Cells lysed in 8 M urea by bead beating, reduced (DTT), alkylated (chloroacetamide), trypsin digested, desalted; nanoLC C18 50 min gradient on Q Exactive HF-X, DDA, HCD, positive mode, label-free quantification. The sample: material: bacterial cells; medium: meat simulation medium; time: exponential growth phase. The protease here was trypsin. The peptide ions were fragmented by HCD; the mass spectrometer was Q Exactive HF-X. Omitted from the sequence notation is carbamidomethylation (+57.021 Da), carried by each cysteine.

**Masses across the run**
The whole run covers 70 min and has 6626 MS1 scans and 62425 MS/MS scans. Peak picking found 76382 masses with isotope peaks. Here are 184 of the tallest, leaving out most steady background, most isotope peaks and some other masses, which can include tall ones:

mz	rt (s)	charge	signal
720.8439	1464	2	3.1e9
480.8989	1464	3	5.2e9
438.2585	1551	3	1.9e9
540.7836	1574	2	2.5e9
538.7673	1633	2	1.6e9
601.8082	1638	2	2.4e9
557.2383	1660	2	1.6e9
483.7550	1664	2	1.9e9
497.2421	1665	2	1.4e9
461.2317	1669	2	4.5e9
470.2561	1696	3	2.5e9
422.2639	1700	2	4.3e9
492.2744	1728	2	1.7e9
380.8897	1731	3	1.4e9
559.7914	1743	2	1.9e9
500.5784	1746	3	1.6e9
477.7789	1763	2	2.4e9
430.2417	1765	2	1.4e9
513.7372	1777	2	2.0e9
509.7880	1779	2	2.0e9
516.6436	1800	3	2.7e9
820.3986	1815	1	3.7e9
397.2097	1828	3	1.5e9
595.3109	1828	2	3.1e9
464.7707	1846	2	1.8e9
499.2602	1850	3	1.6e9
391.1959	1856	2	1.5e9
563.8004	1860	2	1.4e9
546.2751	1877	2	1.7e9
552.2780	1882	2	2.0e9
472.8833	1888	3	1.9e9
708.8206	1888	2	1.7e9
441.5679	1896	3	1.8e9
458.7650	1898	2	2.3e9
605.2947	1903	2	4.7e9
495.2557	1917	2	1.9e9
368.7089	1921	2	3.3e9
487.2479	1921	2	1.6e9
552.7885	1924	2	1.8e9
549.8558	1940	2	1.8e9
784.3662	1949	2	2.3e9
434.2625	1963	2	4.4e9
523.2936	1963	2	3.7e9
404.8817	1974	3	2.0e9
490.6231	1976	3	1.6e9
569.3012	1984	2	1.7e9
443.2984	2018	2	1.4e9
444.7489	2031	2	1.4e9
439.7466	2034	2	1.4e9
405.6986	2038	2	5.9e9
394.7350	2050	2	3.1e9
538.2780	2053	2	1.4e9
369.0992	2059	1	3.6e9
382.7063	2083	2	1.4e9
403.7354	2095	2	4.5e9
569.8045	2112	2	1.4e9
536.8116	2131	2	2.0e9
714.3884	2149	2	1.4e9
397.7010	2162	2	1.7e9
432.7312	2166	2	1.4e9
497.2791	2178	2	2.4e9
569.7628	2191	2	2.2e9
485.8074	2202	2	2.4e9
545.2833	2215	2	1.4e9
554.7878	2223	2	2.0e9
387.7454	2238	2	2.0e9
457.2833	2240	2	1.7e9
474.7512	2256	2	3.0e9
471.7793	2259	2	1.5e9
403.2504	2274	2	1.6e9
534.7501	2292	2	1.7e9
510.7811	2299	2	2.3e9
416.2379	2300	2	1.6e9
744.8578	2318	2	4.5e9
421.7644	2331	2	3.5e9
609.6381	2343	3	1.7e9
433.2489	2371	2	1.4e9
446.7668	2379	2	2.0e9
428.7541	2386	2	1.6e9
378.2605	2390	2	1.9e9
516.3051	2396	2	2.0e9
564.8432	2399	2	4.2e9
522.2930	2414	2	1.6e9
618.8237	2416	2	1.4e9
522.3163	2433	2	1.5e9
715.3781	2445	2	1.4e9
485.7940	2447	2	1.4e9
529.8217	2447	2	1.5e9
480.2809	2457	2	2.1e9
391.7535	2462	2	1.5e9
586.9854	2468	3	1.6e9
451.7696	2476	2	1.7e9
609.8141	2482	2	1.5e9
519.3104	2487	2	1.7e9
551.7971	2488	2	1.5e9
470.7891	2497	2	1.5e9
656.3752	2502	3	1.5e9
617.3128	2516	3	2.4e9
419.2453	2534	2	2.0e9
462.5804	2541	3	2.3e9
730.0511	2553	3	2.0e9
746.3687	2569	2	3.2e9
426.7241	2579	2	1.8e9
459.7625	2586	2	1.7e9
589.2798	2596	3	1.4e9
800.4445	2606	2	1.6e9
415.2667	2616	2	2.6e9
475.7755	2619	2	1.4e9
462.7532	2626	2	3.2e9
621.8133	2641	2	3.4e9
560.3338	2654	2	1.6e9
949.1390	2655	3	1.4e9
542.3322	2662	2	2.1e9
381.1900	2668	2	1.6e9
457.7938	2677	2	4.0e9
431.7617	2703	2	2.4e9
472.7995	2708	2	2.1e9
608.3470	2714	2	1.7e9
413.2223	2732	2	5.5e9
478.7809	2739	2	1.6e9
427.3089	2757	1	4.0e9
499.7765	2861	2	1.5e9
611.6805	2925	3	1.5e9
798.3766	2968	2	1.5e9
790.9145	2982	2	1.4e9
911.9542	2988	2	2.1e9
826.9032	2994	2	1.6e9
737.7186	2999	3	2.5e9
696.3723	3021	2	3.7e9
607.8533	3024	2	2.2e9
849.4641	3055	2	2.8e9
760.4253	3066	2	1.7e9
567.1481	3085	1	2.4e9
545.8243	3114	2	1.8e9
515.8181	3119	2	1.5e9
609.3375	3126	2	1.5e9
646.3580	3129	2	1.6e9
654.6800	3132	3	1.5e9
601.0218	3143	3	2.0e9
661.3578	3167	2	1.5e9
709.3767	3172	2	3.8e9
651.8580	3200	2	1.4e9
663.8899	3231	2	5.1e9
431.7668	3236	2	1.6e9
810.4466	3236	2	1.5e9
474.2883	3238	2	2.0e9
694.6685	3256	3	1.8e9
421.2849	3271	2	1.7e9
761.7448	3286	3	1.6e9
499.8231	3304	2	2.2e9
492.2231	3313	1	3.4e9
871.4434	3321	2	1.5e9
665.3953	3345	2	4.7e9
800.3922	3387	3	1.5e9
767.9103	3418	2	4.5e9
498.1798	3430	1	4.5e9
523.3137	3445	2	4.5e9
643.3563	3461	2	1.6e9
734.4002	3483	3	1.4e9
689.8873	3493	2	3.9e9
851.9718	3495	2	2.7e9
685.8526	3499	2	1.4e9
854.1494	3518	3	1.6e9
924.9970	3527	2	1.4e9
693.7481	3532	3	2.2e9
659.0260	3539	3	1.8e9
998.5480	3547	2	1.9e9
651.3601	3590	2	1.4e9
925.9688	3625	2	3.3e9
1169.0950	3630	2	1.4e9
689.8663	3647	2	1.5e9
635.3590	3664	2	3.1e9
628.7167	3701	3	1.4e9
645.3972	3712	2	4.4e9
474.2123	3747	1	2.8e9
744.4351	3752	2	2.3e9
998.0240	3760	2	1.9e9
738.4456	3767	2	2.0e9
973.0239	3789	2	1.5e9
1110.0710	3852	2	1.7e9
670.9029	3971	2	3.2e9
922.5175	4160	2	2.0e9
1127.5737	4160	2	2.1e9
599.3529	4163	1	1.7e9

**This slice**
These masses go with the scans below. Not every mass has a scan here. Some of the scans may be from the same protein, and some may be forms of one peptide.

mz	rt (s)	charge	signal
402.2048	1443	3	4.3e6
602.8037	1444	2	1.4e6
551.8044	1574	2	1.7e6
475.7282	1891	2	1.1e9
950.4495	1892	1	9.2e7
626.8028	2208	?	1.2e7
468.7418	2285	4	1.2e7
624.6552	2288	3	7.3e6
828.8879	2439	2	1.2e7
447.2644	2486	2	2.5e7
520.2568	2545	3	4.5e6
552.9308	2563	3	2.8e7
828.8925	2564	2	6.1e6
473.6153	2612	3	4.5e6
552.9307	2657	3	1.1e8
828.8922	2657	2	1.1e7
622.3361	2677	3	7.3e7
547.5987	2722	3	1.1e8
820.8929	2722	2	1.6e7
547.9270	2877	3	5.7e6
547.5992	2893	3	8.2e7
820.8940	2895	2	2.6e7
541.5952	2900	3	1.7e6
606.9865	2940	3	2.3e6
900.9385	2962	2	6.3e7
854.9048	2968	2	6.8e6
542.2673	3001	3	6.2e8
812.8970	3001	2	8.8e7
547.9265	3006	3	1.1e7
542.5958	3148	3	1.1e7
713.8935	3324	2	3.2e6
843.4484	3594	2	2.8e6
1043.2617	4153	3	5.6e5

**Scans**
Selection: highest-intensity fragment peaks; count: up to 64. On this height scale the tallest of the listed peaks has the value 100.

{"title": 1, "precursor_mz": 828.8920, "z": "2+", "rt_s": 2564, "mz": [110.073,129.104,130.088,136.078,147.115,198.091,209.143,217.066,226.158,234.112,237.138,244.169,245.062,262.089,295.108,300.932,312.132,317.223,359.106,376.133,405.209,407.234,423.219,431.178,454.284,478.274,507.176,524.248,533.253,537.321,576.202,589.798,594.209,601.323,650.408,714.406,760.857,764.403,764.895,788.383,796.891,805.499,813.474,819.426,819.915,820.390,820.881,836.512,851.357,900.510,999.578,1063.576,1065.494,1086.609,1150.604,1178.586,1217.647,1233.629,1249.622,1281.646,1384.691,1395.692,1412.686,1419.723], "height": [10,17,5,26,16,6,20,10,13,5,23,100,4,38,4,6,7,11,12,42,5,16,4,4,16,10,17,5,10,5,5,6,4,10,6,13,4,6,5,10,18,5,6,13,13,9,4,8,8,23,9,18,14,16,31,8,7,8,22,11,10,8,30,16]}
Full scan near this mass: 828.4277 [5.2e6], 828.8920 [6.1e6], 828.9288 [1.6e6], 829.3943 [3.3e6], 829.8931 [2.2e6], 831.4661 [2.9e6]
Peak labels: 110.073 immonium H; 129.104 y1-H2O; 130.088 y1-NH3; 136.078 immonium Y; 147.115 y1; 198.091 b2-CH4SO; 245.062 b2-NH3; 262.089 b2; 312.132 b3-CH4SO; 317.223 y3; 359.106 b3-NH3; 376.133 b3; 454.284 y4; 507.176 b4; 537.321 y5-CH4SO; 576.202 b5-H2O; 594.209 b5; 601.323 y5; 650.408 y6-CH4SO; 714.406 y6; 796.891 precursor-CH4SO++; 813.474 y7; 836.512 y8-CH4SO; 900.510 y8; 999.578 y9-CH4SO; 1063.576 y9; 1086.609 y10-CH4SO; 1150.604 y10; 1217.647 y11-CH4SO; 1281.646 y11; 1395.692 y12
Interpretation: M[Oxidation]NNMSYSVLM[Oxidation]HGLK [almost certain]
Probable co-eluting peptide: ETGRYEDTLIAYPK, charge 2, m/z 828.43; its peaks: 244.169 y2; 407.234 y3; 478.274 y4; 1065.494 b9; 1178.586 b10; 1249.622 b11; 1412.686 b12

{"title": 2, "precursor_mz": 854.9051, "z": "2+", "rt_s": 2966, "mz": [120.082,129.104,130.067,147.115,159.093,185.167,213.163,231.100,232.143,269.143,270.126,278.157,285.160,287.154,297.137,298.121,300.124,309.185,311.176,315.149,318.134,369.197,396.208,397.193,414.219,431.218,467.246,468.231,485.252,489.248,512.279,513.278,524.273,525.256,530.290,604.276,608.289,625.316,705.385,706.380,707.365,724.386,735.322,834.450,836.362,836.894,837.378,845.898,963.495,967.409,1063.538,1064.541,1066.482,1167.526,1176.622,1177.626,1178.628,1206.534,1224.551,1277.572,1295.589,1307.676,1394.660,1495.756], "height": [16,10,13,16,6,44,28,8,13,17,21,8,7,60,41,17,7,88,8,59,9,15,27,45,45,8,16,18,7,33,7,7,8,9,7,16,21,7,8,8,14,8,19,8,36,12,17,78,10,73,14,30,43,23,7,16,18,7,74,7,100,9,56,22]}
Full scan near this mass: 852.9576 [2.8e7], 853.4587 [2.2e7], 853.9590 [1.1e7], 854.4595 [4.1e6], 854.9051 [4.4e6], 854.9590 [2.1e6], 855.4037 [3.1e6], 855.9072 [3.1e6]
Peak labels: 159.093 immonium W; 232.143 y2; 287.154 a2; 297.137 b2-H2O; 298.121 b2-NH3; 315.149 b2; 396.208 b3-H2O; 397.193 b3-NH3; 414.219 b3; 467.246 b4-H2O; 468.231 b4-NH3; 485.252 b4; 489.248 y4; 524.273 b5-H2O; 525.256 b5-NH3; 604.276 y5; 625.316 b6-H2O; 724.386 b7-H2O; 735.322 y6; 836.362 y7; 845.898 precursor-H2O++; 967.409 y8; 1066.482 y9; 1167.526 y10; 1206.534 y11-H2O; 1224.551 y11; 1277.572 y12-H2O; 1295.589 y12; 1394.660 y13
Interpretation: QWVAGTVMTMDQEGR [almost certain]

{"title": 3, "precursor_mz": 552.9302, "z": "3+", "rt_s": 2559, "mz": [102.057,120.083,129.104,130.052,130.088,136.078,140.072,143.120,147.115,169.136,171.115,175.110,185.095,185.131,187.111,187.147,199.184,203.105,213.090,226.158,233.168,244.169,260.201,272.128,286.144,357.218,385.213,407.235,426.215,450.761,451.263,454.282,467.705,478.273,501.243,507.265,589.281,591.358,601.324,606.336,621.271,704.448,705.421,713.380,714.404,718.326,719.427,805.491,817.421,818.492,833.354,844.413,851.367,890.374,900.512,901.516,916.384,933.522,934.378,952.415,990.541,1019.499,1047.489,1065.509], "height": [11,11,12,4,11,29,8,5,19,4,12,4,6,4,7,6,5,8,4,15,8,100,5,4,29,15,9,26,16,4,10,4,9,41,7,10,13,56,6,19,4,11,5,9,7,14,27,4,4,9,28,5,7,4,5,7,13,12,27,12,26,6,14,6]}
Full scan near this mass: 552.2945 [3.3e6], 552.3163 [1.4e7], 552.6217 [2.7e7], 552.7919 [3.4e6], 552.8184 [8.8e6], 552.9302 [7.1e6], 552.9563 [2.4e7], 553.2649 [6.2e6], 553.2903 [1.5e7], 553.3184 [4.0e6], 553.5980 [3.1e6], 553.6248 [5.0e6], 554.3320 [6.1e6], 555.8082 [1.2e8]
Same neutral mass as scan 1, at another charge and at about the same time. A modification may sit on another residue here, which would move the fragments between the two sites. Shared peaks include scan 1's y1, y4, y5, y6 and y8.
Peak labels: 129.104 y1-H2O; 130.088 y1-NH3; 136.078 immonium Y; 147.115 y1; 260.201 y2; 407.235 y7++; 450.761 y8++; 454.282 y4; 601.324 y5; 714.404 y6; 900.512 y8
Interpretation: MNNM[Oxidation]SYSVLM[Oxidation]HGLK [more likely than not]; alternatively M[Oxidation]NNMSYSVLM[Oxidation]HGLK [less likely]
Positional isomers that this scan does not fully resolve.
Probable co-eluting peptide: ETGRYEDTLIAYPK, charge 3, m/z 552.62; its peaks: 244.169 y2; 478.273 y4; 591.358 y5; 704.448 y6; 805.491 y7; 851.367 b7; 952.415 b8

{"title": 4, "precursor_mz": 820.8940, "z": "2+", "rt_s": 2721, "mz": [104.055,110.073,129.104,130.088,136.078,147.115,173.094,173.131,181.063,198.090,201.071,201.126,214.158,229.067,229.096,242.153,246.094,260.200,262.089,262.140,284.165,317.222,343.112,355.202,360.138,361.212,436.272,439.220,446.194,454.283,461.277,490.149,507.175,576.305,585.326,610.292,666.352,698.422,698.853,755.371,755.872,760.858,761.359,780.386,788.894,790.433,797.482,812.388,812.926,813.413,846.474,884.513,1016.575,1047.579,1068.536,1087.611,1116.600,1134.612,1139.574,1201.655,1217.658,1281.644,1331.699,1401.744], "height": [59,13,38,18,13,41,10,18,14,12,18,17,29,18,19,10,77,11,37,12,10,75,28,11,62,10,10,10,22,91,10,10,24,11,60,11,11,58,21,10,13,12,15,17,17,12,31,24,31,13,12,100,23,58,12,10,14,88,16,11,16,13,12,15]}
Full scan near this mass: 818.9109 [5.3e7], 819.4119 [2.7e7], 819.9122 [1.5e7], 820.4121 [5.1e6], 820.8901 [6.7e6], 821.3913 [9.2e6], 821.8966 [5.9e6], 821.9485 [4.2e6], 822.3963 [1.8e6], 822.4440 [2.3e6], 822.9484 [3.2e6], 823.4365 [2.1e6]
Compared with scan 1, this peptide measures about 16.00 Da lighter. The peaks in common include scan 1's b4, y1, y3, y4 and y11. Moved by the same mass: that scan's b2 to 246.094, b3 to 360.138, y5 to 585.326, y7 to 797.482, y8 to 884.513.
Peak labels: 104.055 immonium M; 110.073 immonium H; 129.104 y1-H2O; 130.088 y1-NH3; 136.078 immonium Y; 147.115 y1; 229.067 b2-NH3; 229.096 internal NN; 246.094 b2; 260.200 y2; 262.089 internal NM[Oxidation]; 317.222 y3; 343.112 b3-NH3; 360.138 b3; 436.272 y4-H2O; 439.220 internal LMHG; 454.283 y4; 490.149 b4-NH3; 507.175 b4; 585.326 y5; 755.371 y13++; 755.872 y13++ M+1; 788.894 precursor-CH4SO++; 797.482 y7; 812.388 precursor-NH3++; 884.513 y8; 1047.579 y9; 1116.600 y10-H2O; 1134.612 y10; 1217.658 y11-CH4SO; 1281.644 y11; 1331.699 y12-CH4SO
Interpretation: MNNM[Oxidation]SYSVLMHGLK [almost certain]
Probable co-eluting peptide: SLTAEADYTIDVQSK, charge 2, m/z 820.91; its peaks: 201.126 b2; 461.277 y4; 576.305 y5; 1068.536 y9; 1139.574 y10

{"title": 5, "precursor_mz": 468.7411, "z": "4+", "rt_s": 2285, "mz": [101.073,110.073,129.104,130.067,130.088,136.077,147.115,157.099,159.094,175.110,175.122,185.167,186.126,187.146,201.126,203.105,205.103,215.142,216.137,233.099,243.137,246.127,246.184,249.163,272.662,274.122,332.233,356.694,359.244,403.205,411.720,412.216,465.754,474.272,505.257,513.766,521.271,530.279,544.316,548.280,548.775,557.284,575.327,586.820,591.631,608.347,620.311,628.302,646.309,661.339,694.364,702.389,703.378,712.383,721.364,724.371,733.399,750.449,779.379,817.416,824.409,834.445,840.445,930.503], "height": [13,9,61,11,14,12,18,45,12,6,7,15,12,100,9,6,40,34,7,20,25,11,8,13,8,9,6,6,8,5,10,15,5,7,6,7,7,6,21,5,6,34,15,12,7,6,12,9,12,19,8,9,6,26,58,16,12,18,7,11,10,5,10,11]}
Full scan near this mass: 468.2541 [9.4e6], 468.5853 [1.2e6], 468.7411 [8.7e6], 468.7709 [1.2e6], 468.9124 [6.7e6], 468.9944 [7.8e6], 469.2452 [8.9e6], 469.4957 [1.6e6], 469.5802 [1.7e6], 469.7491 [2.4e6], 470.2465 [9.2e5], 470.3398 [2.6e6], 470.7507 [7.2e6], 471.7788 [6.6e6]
Peak labels: 101.073 immonium Q; 110.073 immonium H; 159.094 immonium W; 175.122 y1; 356.694 y6++; 359.244 y3; 411.720 y7-H2O++; 412.216 y7-NH3++; 474.272 y4; 505.257 y8-NH3++; 513.766 y8++; 548.280 y9-H2O++; 548.775 y9-NH3++; 557.284 y9++; 575.327 y5; 591.631 y15+++; 628.302 b6-H2O; 646.309 b6; 694.364 y6-H2O; 712.383 y6; 779.379 y13++; 840.445 y7
Interpretation: VSKDDTLSWQHTDAIR [almost certain]

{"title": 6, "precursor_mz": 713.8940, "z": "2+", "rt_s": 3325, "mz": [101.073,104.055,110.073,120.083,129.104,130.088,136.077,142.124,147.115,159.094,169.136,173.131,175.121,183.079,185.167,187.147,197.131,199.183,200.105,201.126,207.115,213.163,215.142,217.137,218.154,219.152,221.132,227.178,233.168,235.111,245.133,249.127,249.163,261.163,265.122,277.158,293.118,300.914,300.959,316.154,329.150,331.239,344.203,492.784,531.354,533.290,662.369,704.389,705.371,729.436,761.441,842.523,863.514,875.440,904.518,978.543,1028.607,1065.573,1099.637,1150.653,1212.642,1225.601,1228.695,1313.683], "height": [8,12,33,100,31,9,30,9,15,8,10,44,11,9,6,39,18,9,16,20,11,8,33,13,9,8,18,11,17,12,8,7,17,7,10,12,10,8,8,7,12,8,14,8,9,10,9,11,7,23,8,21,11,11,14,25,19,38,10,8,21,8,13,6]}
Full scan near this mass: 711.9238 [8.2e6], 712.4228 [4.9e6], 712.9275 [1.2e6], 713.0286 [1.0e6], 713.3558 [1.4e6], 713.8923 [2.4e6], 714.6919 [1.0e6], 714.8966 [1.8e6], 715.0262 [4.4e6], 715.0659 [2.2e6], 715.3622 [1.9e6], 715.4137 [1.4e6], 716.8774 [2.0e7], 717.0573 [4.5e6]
Peak labels: 101.073 immonium Q; 120.083 immonium F; 129.104 y1-H2O; 130.088 y1-NH3; 147.115 y1; 187.147 a2; 197.131 b2-H2O; 201.126 y2-NH3; 215.142 b2; 218.154 y2; 331.239 y3; 344.203 b3-H2O; 531.354 y5; 533.290 y10++; 863.514 y8; 978.543 y9; 1065.573 y10; 1212.642 y11; 1313.683 y12
Interpretation: ITFSN[Deamidated]GQFSILAK [almost certain]

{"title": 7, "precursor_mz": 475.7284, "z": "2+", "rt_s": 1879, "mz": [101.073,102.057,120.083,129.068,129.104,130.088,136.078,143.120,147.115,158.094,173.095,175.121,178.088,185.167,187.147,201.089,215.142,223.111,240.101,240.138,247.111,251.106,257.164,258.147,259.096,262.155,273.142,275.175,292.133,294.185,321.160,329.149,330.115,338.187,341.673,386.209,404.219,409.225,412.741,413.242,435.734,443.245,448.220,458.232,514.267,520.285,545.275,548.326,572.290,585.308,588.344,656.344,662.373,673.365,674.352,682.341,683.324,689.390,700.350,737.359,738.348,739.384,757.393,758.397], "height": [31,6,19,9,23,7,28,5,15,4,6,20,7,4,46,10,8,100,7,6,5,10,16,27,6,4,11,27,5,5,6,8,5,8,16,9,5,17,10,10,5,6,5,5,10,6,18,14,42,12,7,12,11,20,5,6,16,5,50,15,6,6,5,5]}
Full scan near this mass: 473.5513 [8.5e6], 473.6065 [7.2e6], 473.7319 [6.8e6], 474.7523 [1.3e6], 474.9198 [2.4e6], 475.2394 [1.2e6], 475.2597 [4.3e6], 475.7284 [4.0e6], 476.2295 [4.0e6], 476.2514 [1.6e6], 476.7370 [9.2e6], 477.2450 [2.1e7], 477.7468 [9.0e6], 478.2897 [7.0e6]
Peak labels: 101.073 immonium Q; 136.078 immonium Y; 158.094 y1-NH3; 175.121 y1; 223.111 a2; 251.106 b2; 321.160 y2-NH3; 338.187 y2; 409.225 y3; 572.290 y4; 683.324 y5-NH3; 700.350 y5
Interpretation: SYQYAYR [almost certain]

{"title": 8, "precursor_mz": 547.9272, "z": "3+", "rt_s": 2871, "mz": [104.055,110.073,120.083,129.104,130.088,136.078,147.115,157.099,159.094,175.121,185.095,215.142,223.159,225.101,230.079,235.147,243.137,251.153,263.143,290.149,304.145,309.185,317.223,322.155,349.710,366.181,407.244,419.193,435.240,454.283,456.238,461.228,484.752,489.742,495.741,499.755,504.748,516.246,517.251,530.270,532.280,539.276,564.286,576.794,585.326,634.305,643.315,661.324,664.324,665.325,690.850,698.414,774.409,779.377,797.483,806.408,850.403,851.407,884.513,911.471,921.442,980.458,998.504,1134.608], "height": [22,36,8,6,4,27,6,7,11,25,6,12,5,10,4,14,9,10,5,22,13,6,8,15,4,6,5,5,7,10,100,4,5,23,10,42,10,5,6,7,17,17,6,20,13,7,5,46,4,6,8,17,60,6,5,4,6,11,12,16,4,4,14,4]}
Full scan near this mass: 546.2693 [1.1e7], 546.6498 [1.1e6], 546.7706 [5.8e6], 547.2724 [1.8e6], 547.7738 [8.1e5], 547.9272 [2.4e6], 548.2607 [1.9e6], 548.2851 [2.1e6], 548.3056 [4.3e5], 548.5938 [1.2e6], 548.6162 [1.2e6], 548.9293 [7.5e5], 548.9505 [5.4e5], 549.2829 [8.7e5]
Peak labels: 104.055 immonium M; 110.073 immonium H; 129.104 y1-H2O; 130.088 y1-NH3; 136.078 immonium Y; 147.115 y1; 317.223 y3; 349.710 y6++; 454.283 y4; 585.326 y5; 698.414 y6; 797.483 y7; 884.513 y8; 1134.608 y10
Interpretation: MN[Deamidated]NM[Oxidation]SYSVLMHGLK [about even]; alternatively MNN[Deamidated]M[Oxidation]SYSVLMHGLK [less likely]; alternatively M[Oxidation]NN[Deamidated]MSYSVLMHGLK [less likely]
Positional isomers that this scan does not fully resolve.

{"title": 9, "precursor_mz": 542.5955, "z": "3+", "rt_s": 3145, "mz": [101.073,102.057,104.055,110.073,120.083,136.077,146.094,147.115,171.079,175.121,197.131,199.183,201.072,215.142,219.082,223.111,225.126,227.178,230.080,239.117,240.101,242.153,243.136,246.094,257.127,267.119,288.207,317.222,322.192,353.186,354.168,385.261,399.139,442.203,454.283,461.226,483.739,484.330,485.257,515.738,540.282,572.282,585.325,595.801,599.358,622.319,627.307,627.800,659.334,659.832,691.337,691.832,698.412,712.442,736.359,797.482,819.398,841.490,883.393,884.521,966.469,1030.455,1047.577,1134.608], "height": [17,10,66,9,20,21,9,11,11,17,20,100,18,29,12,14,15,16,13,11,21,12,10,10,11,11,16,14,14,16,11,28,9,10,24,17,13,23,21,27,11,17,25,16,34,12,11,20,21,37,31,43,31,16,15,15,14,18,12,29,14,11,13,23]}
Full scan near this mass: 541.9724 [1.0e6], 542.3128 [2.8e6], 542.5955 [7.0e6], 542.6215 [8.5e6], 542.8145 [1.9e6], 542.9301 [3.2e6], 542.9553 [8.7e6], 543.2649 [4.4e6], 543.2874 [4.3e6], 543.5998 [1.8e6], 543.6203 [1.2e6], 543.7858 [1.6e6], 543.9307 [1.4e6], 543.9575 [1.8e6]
Against scan 4, this peptide measures about 15.01 Da lighter. Shared peaks include scan 4's y1, y3, y4, y5, y7, y8, y9 and y10.
Peak labels: 104.055 immonium M; 110.073 immonium H; 136.077 immonium Y; 147.115 y1; 246.094 b2; 317.222 y3; 454.283 y4; 585.325 y5; 698.412 y6; 797.482 y7; 884.521 y8; 1047.577 y9; 1134.608 y10
Interpretation: MNN[Deamidated]MSYSVLMHGLK [highly likely]; alternatively MN[Deamidated]NMSYSVLMHGLK [less likely]
Positional isomers that this scan does not fully resolve.

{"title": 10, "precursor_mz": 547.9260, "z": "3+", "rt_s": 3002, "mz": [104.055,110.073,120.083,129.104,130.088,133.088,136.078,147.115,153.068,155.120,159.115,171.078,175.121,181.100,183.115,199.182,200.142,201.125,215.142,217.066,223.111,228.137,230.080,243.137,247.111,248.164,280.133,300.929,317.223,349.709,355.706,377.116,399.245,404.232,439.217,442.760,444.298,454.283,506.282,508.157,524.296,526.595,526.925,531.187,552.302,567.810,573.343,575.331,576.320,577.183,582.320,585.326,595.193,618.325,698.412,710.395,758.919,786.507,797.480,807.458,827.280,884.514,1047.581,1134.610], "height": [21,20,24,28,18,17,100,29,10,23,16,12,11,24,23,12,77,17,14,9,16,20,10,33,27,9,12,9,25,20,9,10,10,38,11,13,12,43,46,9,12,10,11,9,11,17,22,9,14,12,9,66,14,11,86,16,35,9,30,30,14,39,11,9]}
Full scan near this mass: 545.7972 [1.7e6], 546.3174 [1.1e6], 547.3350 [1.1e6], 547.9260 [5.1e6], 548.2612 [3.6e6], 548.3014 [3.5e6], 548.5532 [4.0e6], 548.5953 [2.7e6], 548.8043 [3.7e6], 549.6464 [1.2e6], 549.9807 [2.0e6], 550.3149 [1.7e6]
Relative to scan 4, this peptide measures about 0.98 Da heavier. Shared peaks include that scan's y1, y3, y4, y5, y7, y8, y9 and y10. Shifted by that mass: scan 4's b4 to 508.157.
Peak labels: 104.055 immonium M; 110.073 immonium H; 129.104 y1-H2O; 130.088 y1-NH3; 136.078 immonium Y; 147.115 y1; 159.115 y3++; 230.080 internal N[Deamidated]N; 317.223 y3; 349.709 y6++; 377.116 b3; 399.245 y7++; 439.217 internal LMHG; 442.760 y8++; 454.283 y4; 508.157 b4; 524.296 y9++; 526.595 precursor-CH4SO+++; 526.925 precursor-CH4SO+++ M+1; 567.810 y10++; 577.183 b5-H2O; 585.326 y5; 595.193 b5; 698.412 y6; 797.480 y7; 827.280 b7-H2O; 884.514 y8; 1047.581 y9; 1134.610 y10
Interpretation: M[Oxidation]N[Deamidated]NMSYSVLMHGLK [more likely than not]; alternatively M[Oxidation]NN[Deamidated]MSYSVLMHGLK [less likely]; alternatively MN[Deamidated]NM[Oxidation]SYSVLMHGLK [less likely]
Positional isomers that this scan does not fully resolve.

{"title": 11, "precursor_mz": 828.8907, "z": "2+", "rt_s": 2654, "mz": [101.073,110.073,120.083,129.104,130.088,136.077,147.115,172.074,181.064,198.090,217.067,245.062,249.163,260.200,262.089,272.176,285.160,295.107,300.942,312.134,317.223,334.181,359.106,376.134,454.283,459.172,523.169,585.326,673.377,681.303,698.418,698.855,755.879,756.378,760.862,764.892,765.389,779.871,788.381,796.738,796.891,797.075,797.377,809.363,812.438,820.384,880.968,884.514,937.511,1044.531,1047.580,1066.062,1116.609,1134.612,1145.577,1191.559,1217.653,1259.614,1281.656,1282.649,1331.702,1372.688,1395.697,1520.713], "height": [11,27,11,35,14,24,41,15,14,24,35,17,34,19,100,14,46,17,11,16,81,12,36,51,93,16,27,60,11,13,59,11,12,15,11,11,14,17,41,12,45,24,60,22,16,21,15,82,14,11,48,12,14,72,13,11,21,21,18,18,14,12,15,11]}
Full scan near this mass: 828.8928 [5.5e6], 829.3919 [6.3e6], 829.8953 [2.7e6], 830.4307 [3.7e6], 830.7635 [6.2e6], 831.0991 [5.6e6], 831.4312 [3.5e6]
Same precursor as scan 1, but 2 min later. A modification may sit on another residue here, which would move the fragments between the two sites. Recurring here: scan 1's b2, b3, y1, y3, y4, y11 and y12.
Peak labels: 110.073 immonium H; 129.104 y1-H2O; 130.088 y1-NH3; 136.077 immonium Y; 147.115 y1; 198.090 b2-CH4SO; 245.062 b2-NH3; 260.200 y2; 262.089 b2; 312.134 b3-CH4SO; 317.223 y3; 359.106 b3-NH3; 376.134 b3; 454.283 y4; 459.172 b4-CH4SO; 523.169 b4; 585.326 y5; 698.418 y6; 796.891 precursor-CH4SO++; 820.384 precursor-NH3++; 884.514 y8; 1047.580 y9; 1116.609 y10-H2O; 1134.612 y10; 1217.653 y11-CH4SO; 1281.656 y11; 1282.649 y11 M+1; 1331.702 y12-CH4SO; 1395.697 y12
Interpretation: M[Oxidation]NNM[Oxidation]SYSVLMHGLK [almost certain]

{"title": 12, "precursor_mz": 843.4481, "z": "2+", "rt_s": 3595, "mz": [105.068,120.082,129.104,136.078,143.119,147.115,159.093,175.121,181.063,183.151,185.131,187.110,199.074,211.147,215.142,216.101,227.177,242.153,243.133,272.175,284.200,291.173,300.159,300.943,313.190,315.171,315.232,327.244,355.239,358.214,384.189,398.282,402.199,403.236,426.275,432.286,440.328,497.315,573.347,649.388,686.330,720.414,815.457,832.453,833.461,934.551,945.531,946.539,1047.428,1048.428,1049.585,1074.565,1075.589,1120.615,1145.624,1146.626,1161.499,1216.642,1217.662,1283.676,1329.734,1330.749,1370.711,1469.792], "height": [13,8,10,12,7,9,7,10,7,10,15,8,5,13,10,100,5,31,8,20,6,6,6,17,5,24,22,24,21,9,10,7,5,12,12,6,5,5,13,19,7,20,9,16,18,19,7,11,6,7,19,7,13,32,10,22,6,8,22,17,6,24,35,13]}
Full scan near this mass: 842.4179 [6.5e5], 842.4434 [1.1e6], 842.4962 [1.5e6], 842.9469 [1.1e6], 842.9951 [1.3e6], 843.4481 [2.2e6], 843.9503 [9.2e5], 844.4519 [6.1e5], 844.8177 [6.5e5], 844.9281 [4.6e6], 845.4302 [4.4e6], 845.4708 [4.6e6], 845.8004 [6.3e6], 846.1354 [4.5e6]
Peak labels: 120.082 immonium F; 136.078 immonium Y; 175.121 y1; 199.074 b2-NH3; 216.101 b2; 315.171 b3; 384.189 b4-H2O; 402.199 b4; 403.236 y3; 573.347 y5; 720.414 y6; 934.551 y8; 1049.585 y9; 1120.615 y10; 1283.676 y11; 1370.711 y12; 1469.792 y13
Interpretation: SQVSYADTLFGIVER isolated at M+1 [almost certain]

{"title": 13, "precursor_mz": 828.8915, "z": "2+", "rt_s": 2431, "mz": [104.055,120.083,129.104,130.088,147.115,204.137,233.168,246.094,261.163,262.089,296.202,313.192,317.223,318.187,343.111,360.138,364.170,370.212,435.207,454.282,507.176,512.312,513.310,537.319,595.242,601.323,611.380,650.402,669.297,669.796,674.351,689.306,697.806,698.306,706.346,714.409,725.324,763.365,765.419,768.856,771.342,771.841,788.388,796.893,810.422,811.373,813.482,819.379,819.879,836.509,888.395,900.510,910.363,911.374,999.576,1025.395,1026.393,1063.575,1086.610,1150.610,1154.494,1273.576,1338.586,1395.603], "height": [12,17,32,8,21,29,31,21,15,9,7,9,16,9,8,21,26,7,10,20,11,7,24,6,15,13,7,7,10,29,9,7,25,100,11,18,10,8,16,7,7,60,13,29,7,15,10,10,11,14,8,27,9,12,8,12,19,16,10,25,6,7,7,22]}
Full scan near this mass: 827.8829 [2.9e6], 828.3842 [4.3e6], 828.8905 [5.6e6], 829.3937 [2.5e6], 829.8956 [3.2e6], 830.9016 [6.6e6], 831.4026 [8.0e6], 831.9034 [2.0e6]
The same precursor as scan 1, but 2 min earlier. A modification may sit on another residue here, which would move the fragments between the two sites. The peaks in common include that scan's y3, y4, y5, y6, y7, y8, y9 and y10.
Peak labels: 104.055 immonium M; 129.104 y1-H2O; 130.088 y1-NH3; 147.115 y1; 246.094 b2; 317.223 y3; 343.111 b3-NH3; 360.138 b3; 454.282 y4; 507.176 b4; 537.319 y5-CH4SO; 601.323 y5; 674.351 y12-CH4SO++; 706.346 y12++; 714.409 y6; 763.365 y13++; 796.893 precursor-CH4SO++; 813.482 y7; 819.879 precursor-H2O++; 836.509 y8-CH4SO; 900.510 y8; 999.576 y9-CH4SO; 1063.575 y9; 1086.610 y10-CH4SO; 1150.610 y10
Interpretation: MNNM[Oxidation]SYSVLM[Oxidation]HGLK [almost certain]
Probable co-eluting peptide: IFGPSKDWECACGK, charge 2, m/z 827.88; its peaks: 204.137 y2; 261.163 b2; 318.187 b3; 364.170 y3; 435.207 y4; 595.242 y5; 910.363 y7; 1025.395 y8

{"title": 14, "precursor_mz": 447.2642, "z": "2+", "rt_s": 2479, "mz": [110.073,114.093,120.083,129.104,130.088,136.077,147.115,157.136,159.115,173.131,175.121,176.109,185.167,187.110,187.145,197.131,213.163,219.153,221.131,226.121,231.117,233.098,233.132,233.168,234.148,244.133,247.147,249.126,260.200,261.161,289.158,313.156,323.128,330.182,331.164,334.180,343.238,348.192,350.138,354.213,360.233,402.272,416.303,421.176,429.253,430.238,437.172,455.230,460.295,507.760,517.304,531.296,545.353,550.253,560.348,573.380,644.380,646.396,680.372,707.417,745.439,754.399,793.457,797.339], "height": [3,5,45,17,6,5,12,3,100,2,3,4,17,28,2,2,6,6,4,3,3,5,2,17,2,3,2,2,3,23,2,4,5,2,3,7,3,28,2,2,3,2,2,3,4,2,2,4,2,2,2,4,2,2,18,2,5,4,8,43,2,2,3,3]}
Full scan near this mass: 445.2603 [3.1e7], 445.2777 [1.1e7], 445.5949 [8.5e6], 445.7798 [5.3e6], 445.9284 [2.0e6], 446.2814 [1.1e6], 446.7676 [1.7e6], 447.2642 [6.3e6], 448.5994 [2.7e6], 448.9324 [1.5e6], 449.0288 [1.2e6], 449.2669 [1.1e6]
Peak labels: 120.083 immonium F; 129.104 y1-H2O; 130.088 y1-NH3; 147.115 y1; 159.115 a2; 185.167 internal LV-CO; 187.110 b2; 213.163 internal LV; 219.153 internal VF-CO; 244.133 y2-NH3; 247.147 internal VF; 261.161 y2; 330.182 y3-H2O; 331.164 y3-NH3; 334.180 b3; 348.192 y3; 354.213 y6++; 360.233 internal VFL; 429.253 b4-H2O; 430.238 y4-NH3; 560.348 y5; 707.417 y6
Interpretation: SVFLVSNK [about even]

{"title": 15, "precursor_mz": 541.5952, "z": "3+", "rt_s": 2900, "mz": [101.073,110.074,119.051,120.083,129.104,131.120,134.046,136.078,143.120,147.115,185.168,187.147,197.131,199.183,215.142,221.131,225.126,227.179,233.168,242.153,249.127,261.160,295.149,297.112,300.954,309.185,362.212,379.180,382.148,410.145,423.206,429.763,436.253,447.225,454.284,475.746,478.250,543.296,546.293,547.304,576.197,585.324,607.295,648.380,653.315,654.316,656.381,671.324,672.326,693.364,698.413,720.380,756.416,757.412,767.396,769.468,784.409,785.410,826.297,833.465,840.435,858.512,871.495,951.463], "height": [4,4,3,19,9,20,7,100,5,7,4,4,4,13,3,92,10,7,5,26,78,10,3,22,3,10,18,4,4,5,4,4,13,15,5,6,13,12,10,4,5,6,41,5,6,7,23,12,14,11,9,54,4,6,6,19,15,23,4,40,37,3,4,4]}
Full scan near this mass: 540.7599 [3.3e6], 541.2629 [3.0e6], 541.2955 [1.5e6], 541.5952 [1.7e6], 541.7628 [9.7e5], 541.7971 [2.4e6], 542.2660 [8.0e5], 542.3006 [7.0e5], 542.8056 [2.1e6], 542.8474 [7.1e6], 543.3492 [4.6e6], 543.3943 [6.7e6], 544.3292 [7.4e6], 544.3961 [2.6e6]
Peak labels: 110.074 immonium H; 129.104 y1-H2O; 136.078 immonium Y; 147.115 y1; 454.284 y4; 576.197 b5; 585.324 y5; 698.413 y6; 826.297 b7
Interpretation: MNNM[Oxidation]S[Dehydrated]YSVLMHGLK [less likely]; alternatively M[Oxidation]NNMSYS[Dehydrated]VLMHGLK [less likely]
Positional isomers that this scan does not fully resolve.

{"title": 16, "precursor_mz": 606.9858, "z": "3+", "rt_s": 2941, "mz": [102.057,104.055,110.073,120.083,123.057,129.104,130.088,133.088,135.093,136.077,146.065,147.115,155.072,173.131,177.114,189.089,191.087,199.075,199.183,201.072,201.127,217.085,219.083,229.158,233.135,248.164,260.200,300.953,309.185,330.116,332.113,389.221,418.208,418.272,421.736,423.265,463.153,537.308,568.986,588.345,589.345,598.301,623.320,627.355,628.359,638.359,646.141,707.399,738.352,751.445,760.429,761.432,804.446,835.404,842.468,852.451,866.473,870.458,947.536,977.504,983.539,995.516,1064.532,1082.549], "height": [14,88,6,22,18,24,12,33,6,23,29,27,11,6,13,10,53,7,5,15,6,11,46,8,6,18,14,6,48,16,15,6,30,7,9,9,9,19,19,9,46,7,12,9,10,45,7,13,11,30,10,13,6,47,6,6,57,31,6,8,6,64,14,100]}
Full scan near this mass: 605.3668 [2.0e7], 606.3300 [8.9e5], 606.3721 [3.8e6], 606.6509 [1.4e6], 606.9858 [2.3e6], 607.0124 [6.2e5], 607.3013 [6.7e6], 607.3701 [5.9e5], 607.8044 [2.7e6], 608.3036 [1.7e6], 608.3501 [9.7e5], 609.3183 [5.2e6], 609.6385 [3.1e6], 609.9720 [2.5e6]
Peak labels: 110.073 immonium H; 120.083 immonium F; 129.104 y1-H2O; 130.088 y1-NH3; 136.077 immonium Y; 147.115 y1; 389.221 y4; 418.208 y8++; 623.320 y6; 707.399 b8; 738.352 y7; 835.404 y8; 842.468 a9; 852.451 b9-H2O; 870.458 b9; 983.539 b10
Interpretation: LGGHTALGYLPDSFGQGK isolated at M+1 [highly likely]

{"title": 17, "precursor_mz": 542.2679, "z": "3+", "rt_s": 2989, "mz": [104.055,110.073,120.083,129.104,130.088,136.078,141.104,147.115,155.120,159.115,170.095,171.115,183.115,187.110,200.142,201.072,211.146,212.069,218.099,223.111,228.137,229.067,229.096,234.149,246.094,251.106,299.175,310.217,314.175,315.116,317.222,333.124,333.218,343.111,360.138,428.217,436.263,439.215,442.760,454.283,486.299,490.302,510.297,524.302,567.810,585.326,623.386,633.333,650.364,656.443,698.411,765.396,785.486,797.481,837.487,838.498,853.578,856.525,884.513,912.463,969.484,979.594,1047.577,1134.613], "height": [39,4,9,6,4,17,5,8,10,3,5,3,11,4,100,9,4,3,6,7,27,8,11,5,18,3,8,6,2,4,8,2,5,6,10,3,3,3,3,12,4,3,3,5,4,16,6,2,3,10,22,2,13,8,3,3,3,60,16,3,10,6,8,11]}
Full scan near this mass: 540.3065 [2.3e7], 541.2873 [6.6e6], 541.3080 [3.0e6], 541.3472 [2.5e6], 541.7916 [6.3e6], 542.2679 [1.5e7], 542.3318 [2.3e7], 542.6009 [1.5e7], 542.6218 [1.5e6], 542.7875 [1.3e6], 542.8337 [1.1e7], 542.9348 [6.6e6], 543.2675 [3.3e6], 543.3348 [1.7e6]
Relative to scan 9, the neutral mass is about 0.98 Da lighter. Shared peaks include that scan's y3, y4, y5, y6, y7, y8, y9 and y10.
Peak labels: 104.055 immonium M; 110.073 immonium H; 129.104 y1-H2O; 130.088 y1-NH3; 136.078 immonium Y; 147.115 y1; 159.115 y3++; 218.099 a2; 229.067 b2-NH3; 246.094 b2; 317.222 y3; 343.111 b3-NH3; 360.138 b3; 439.215 internal LMHG; 442.760 y8++; 454.283 y4; 567.810 y10++; 585.326 y5; 633.333 y11++; 698.411 y6; 797.481 y7; 884.513 y8; 1047.577 y9; 1134.613 y10
Interpretation: MNNMSYSVLMHGLK [almost certain]
Probable co-eluting peptide: NIAEIPLVSK, charge 2, m/z 542.33; its peaks: 228.137 b2; 234.149 y2; 299.175 b3; 333.218 y3; 428.217 b4; 656.443 y6; 785.486 y7; 856.525 y8

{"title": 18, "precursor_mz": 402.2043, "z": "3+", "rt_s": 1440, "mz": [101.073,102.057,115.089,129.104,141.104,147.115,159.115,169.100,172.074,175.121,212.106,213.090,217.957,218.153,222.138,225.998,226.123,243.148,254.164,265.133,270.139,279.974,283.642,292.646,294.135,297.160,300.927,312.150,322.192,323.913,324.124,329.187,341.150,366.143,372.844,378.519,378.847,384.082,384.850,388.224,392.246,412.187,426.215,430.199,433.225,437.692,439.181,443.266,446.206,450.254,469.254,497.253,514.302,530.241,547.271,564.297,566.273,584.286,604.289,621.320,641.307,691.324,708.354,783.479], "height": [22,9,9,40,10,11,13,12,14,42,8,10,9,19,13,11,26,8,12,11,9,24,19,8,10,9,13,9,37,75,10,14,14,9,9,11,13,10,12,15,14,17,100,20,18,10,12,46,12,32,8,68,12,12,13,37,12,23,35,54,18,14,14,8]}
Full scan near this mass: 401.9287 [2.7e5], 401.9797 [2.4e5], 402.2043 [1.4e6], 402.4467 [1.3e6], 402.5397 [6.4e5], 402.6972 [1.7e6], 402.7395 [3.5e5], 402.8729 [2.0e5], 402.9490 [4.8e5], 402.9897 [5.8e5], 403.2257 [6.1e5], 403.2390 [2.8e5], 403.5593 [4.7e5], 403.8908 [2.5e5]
Peak labels: 101.073 immonium Q; 172.074 internal GN; 175.121 y1; 254.164 b2; 283.642 b6-H2O++; 292.646 b6++; 312.150 b7-H2O++; 322.192 y2; 341.150 internal PGDA; 426.215 b4; 433.225 y3-NH3; 450.254 y3; 497.253 b5; 547.271 y4-NH3; 564.297 y4; 566.273 b6-H2O; 584.286 b6; 604.289 y5-NH3; 621.320 y5; 641.307 b7; 691.324 y6-NH3; 708.354 y6
Interpretation: RPGDASGNQFR [almost certain]

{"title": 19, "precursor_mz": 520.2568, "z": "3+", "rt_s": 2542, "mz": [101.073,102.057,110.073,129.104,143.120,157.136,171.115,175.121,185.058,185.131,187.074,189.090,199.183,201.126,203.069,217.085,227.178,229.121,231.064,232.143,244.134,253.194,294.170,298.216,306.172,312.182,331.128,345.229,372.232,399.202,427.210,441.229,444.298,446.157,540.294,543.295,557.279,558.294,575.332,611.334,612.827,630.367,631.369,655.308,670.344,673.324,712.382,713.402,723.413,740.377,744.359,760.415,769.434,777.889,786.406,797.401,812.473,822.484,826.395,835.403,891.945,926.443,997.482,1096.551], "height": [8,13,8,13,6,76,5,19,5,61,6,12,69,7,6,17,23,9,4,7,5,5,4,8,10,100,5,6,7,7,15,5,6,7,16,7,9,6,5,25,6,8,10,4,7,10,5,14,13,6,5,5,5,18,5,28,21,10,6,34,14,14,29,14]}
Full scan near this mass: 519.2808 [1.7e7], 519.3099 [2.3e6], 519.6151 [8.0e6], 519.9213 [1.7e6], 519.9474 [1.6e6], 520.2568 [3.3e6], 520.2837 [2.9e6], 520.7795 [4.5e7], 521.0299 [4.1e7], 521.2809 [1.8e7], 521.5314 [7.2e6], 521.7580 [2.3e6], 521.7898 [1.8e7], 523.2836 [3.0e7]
Peak labels: 110.073 immonium H; 175.121 y1; 203.069 a2; 229.121 y4-NH3++; 231.064 b2; 557.279 y9++; 558.294 y5-NH3; 712.382 y6
Interpretation: DDTLSWQHTDAIR isolated at M+1 [less likely]

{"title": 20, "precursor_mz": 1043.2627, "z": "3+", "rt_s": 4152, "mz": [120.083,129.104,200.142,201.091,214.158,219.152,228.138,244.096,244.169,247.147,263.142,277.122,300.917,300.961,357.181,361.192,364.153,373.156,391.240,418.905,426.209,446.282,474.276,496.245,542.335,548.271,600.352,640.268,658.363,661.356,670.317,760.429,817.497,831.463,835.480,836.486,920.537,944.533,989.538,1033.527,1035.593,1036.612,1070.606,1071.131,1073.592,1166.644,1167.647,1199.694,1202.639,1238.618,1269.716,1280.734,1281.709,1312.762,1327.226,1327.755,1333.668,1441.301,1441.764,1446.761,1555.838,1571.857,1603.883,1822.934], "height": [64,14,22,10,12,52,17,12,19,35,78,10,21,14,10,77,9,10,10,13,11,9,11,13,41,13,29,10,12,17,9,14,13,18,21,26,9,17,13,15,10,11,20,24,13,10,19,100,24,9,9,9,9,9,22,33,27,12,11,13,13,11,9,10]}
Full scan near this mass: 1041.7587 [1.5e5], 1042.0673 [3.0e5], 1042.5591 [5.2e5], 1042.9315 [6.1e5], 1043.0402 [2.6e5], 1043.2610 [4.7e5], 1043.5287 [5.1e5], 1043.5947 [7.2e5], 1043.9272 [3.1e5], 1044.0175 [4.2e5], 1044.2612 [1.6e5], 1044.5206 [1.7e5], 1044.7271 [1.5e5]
Peak labels: 120.083 immonium F; 129.104 y1-H2O; 219.152 a2; 244.096 internal NE; 247.147 b2; 357.181 internal INE; 361.192 b3; 474.276 b4; 542.335 y5; 600.352 y11++; 658.363 internal PLGDFK; 817.497 y7; 989.538 y9; 1070.606 y20++; 1199.694 y11; 1269.716 y24++; 1312.762 y12; 1327.226 y25++; 1441.764 b14-NH3; 1555.838 y14; 1571.857 b15
Interpretation: FVNLN[Deamidated]GDLITSLGLINEIPLGDFKPGQIK isolated at M+1 [more likely than not]; alternatively FVNLNGDLITSLGLINEIPLGDFKPGQIK isolated at M+2 [less likely]
The 1 Da shift has two readings: isotope or deamidation.

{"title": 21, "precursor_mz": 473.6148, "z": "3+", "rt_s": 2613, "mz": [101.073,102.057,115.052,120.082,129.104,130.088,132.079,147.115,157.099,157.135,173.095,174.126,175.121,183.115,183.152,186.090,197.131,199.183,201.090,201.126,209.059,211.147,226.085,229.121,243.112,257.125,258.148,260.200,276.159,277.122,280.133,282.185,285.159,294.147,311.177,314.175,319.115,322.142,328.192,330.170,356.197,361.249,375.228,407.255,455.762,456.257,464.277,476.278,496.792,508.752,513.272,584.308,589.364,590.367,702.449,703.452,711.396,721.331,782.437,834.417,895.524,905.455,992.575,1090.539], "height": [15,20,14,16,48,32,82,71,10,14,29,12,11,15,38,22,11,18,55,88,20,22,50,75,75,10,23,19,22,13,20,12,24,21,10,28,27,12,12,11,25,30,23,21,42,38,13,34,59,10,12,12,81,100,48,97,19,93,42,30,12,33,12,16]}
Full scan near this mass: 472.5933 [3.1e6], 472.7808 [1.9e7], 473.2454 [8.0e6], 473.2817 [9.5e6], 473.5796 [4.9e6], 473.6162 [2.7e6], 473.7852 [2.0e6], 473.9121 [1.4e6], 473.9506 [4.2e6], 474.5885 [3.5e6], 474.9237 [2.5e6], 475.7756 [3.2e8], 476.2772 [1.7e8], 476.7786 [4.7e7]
Peak labels: 101.073 immonium Q; 102.057 immonium E; 173.095 a2; 175.121 y1; 201.090 b2; 314.175 b3; 464.277 y4-H2O; 496.792 y9++; 711.396 y6; 782.437 y7; 895.524 y8; 992.575 y9
Interpretation: AEIIPLATQAHVR [highly likely]

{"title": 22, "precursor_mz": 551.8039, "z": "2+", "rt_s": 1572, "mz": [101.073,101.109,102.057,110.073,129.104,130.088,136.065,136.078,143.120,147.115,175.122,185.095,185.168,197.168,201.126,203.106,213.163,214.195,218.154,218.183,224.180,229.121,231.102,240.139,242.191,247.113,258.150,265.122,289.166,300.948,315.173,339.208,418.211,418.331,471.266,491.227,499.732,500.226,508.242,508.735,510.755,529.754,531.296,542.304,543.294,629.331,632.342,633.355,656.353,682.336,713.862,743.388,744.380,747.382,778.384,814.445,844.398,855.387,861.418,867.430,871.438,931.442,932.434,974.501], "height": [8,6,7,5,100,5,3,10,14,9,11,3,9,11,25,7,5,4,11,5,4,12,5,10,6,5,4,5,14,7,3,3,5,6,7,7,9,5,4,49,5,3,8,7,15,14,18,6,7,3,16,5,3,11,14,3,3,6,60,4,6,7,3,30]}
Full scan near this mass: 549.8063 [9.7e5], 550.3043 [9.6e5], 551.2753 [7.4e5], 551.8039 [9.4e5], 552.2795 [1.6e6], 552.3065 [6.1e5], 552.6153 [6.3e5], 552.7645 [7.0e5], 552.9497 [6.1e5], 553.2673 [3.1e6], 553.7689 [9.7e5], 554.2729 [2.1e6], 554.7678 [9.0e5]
Peak labels: 101.109 a1; 102.057 immonium E; 175.122 y1; 214.195 a2; 224.180 b2-H2O; 242.191 b2; 289.166 y2; 339.208 b3-NH3; 418.211 y3; 471.266 b4; 531.296 y4; 543.294 precursor-NH3++; 632.342 y5; 747.382 y6; 814.445 b7; 844.398 y7-NH3; 861.418 y7; 974.501 y8
Interpretation: KINDTIENR [almost certain]

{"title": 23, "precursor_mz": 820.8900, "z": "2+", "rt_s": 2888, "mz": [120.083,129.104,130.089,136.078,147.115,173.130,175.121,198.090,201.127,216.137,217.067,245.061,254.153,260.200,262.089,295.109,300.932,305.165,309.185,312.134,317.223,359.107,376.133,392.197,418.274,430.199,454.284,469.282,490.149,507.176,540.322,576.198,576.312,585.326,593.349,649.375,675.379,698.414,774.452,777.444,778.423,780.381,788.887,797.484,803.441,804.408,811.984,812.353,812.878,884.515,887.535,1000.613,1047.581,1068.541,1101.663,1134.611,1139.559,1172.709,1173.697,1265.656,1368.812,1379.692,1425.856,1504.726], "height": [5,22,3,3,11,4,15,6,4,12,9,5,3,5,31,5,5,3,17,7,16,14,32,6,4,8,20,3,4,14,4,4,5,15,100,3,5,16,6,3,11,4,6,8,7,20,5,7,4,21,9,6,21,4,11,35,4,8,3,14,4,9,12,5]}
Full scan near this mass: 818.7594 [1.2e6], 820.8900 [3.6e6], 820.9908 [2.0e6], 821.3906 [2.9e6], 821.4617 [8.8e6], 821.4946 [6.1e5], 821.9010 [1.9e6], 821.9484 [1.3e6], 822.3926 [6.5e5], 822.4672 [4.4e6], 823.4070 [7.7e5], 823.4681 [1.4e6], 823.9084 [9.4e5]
The same precursor as scan 4, but 3 min later. A modification may sit on another residue here, which would move the fragments between the two sites. The peaks in common include that scan's y2, y3, y4, y5, y7, y8, y9 and y10.
Peak labels: 129.104 y1-H2O; 130.089 y1-NH3; 136.078 immonium Y; 147.115 y1; 198.090 b2-CH4SO; 245.061 b2-NH3; 260.200 y2; 262.089 b2; 312.134 b3-CH4SO; 317.223 y3; 359.107 b3-NH3; 376.133 b3; 454.284 y4; 490.149 b4-NH3; 507.176 b4; 576.198 b5-H2O; 585.326 y5; 698.414 y6; 797.484 y7; 884.515 y8; 1047.581 y9; 1134.611 y10; 1265.656 y11; 1379.692 y12
Interpretation: M[Oxidation]NNMSYSVLMHGLK [highly likely]
Probable co-eluting peptide: SKGPVATLLVQEGTLK, charge 2, m/z 820.99; its peaks: 216.137 b2; 418.274 y4; 469.282 b5; 540.322 b6; 675.379 y6; 887.535 y8; 1000.613 y9; 1101.663 y10; 1172.709 y11; 1425.856 y14

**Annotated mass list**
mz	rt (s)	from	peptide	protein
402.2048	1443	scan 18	RPGDASGNQFR	Glycoside hydrolase family 38 C-terminal domain-containing protein (A0AAW9JTP4)
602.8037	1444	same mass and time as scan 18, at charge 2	RPGDASGNQFR	Glycoside hydrolase family 38 C-terminal domain-containing protein (A0AAW9JTP4)
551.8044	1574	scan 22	KINDTIENR	Glycoside hydrolase family 38 C-terminal domain-containing protein (A0AAW9JTP4)
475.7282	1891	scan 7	SYQYAYR	rplT
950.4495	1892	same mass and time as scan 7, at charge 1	SYQYAYR	rplT
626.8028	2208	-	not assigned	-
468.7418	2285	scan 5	VSKDDTLSWQHTDAIR	Uncharacterized protein (A0AAW9JNI2)
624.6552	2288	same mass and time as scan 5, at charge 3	VSKDDTLSWQHTDAIR	Uncharacterized protein (A0AAW9JNI2)
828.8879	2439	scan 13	MNNM[Oxidation]SYSVLM[Oxidation]HGLK	rplT
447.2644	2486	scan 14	SVFLVSNK (uncertain)	Uncharacterized protein (A0AAW9JNI2), if the peptide is right
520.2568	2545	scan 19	DDTLSWQHTDAIR isolated at M+1 (only a guess)	Uncharacterized protein (A0AAW9JNI2), if the peptide is right
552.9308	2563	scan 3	MNNM[Oxidation]SYSVLM[Oxidation]HGLK (site uncertain)	rplT
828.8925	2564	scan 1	M[Oxidation]NNMSYSVLM[Oxidation]HGLK	rplT
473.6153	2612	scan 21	AEIIPLATQAHVR	Glycoside hydrolase family 38 C-terminal domain-containing protein (A0AAW9JTP4)
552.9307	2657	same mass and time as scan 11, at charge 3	M[Oxidation]NNM[Oxidation]SYSVLMHGLK	rplT
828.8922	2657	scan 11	M[Oxidation]NNM[Oxidation]SYSVLMHGLK	rplT
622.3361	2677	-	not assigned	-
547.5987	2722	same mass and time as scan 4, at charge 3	MNNM[Oxidation]SYSVLMHGLK	rplT
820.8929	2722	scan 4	MNNM[Oxidation]SYSVLMHGLK	rplT
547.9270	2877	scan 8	MN[Deamidated]NM[Oxidation]SYSVLMHGLK (site uncertain)	rplT
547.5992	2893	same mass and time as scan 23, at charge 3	M[Oxidation]NNMSYSVLMHGLK	rplT
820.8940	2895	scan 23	M[Oxidation]NNMSYSVLMHGLK	rplT
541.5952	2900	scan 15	MNNM[Oxidation]S[Dehydrated]YSVLMHGLK (only a guess)	rplT, if the peptide is right
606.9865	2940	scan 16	LGGHTALGYLPDSFGQGK isolated at M+1	Glycoside hydrolase family 38 C-terminal domain-containing protein (A0AAW9JTP4)
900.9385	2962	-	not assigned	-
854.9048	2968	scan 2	QWVAGTVMTMDQEGR	Uncharacterized protein (A0AAW9JNI2)
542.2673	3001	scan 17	MNNMSYSVLMHGLK	rplT
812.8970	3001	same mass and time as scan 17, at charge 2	MNNMSYSVLMHGLK	rplT
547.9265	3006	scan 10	M[Oxidation]N[Deamidated]NMSYSVLMHGLK (site uncertain)	rplT
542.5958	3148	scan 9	MNN[Deamidated]MSYSVLMHGLK (site uncertain)	rplT
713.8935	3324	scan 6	ITFSN[Deamidated]GQFSILAK	Glycoside hydrolase family 38 C-terminal domain-containing protein (A0AAW9JTP4)
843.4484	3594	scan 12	SQVSYADTLFGIVER isolated at M+1	Glycoside hydrolase family 38 C-terminal domain-containing protein (A0AAW9JTP4)
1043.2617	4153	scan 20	FVNLN[Deamidated]GDLITSLGLINEIPLGDFKPGQIK isolated at M+1 (uncertain)	Glycoside hydrolase family 38 C-terminal domain-containing protein (A0AAW9JTP4)

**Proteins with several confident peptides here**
- Scans 1, 3, 4, 7, 8, 9, 10, 11, 13, 17 and 23: 2 peptides of Large ribosomal subunit protein bL20 (rplT, A0AAW9K674). These scans cover residues 42-48 and 71-84 of its 119 residues. Scan 15 may belong here too.
- Scans 2 and 5: 2 peptides of Uncharacterized protein (RAK27_00015, A0AAW9JNI2). These scans cover residues 5-19 and 101-116 of its 130 residues. Scans 14 and 19 may belong here too.
- Scans 6, 12, 16, 18, 20, 21 and 22: 7 peptides of Glycoside hydrolase family 38 C-terminal domain-containing protein (RAK27_00150, A0AAW9JTP4). These scans cover residues 111-128, 286-294, 491-503, 620-634, 708-718 and 828-869 of its 875 residues.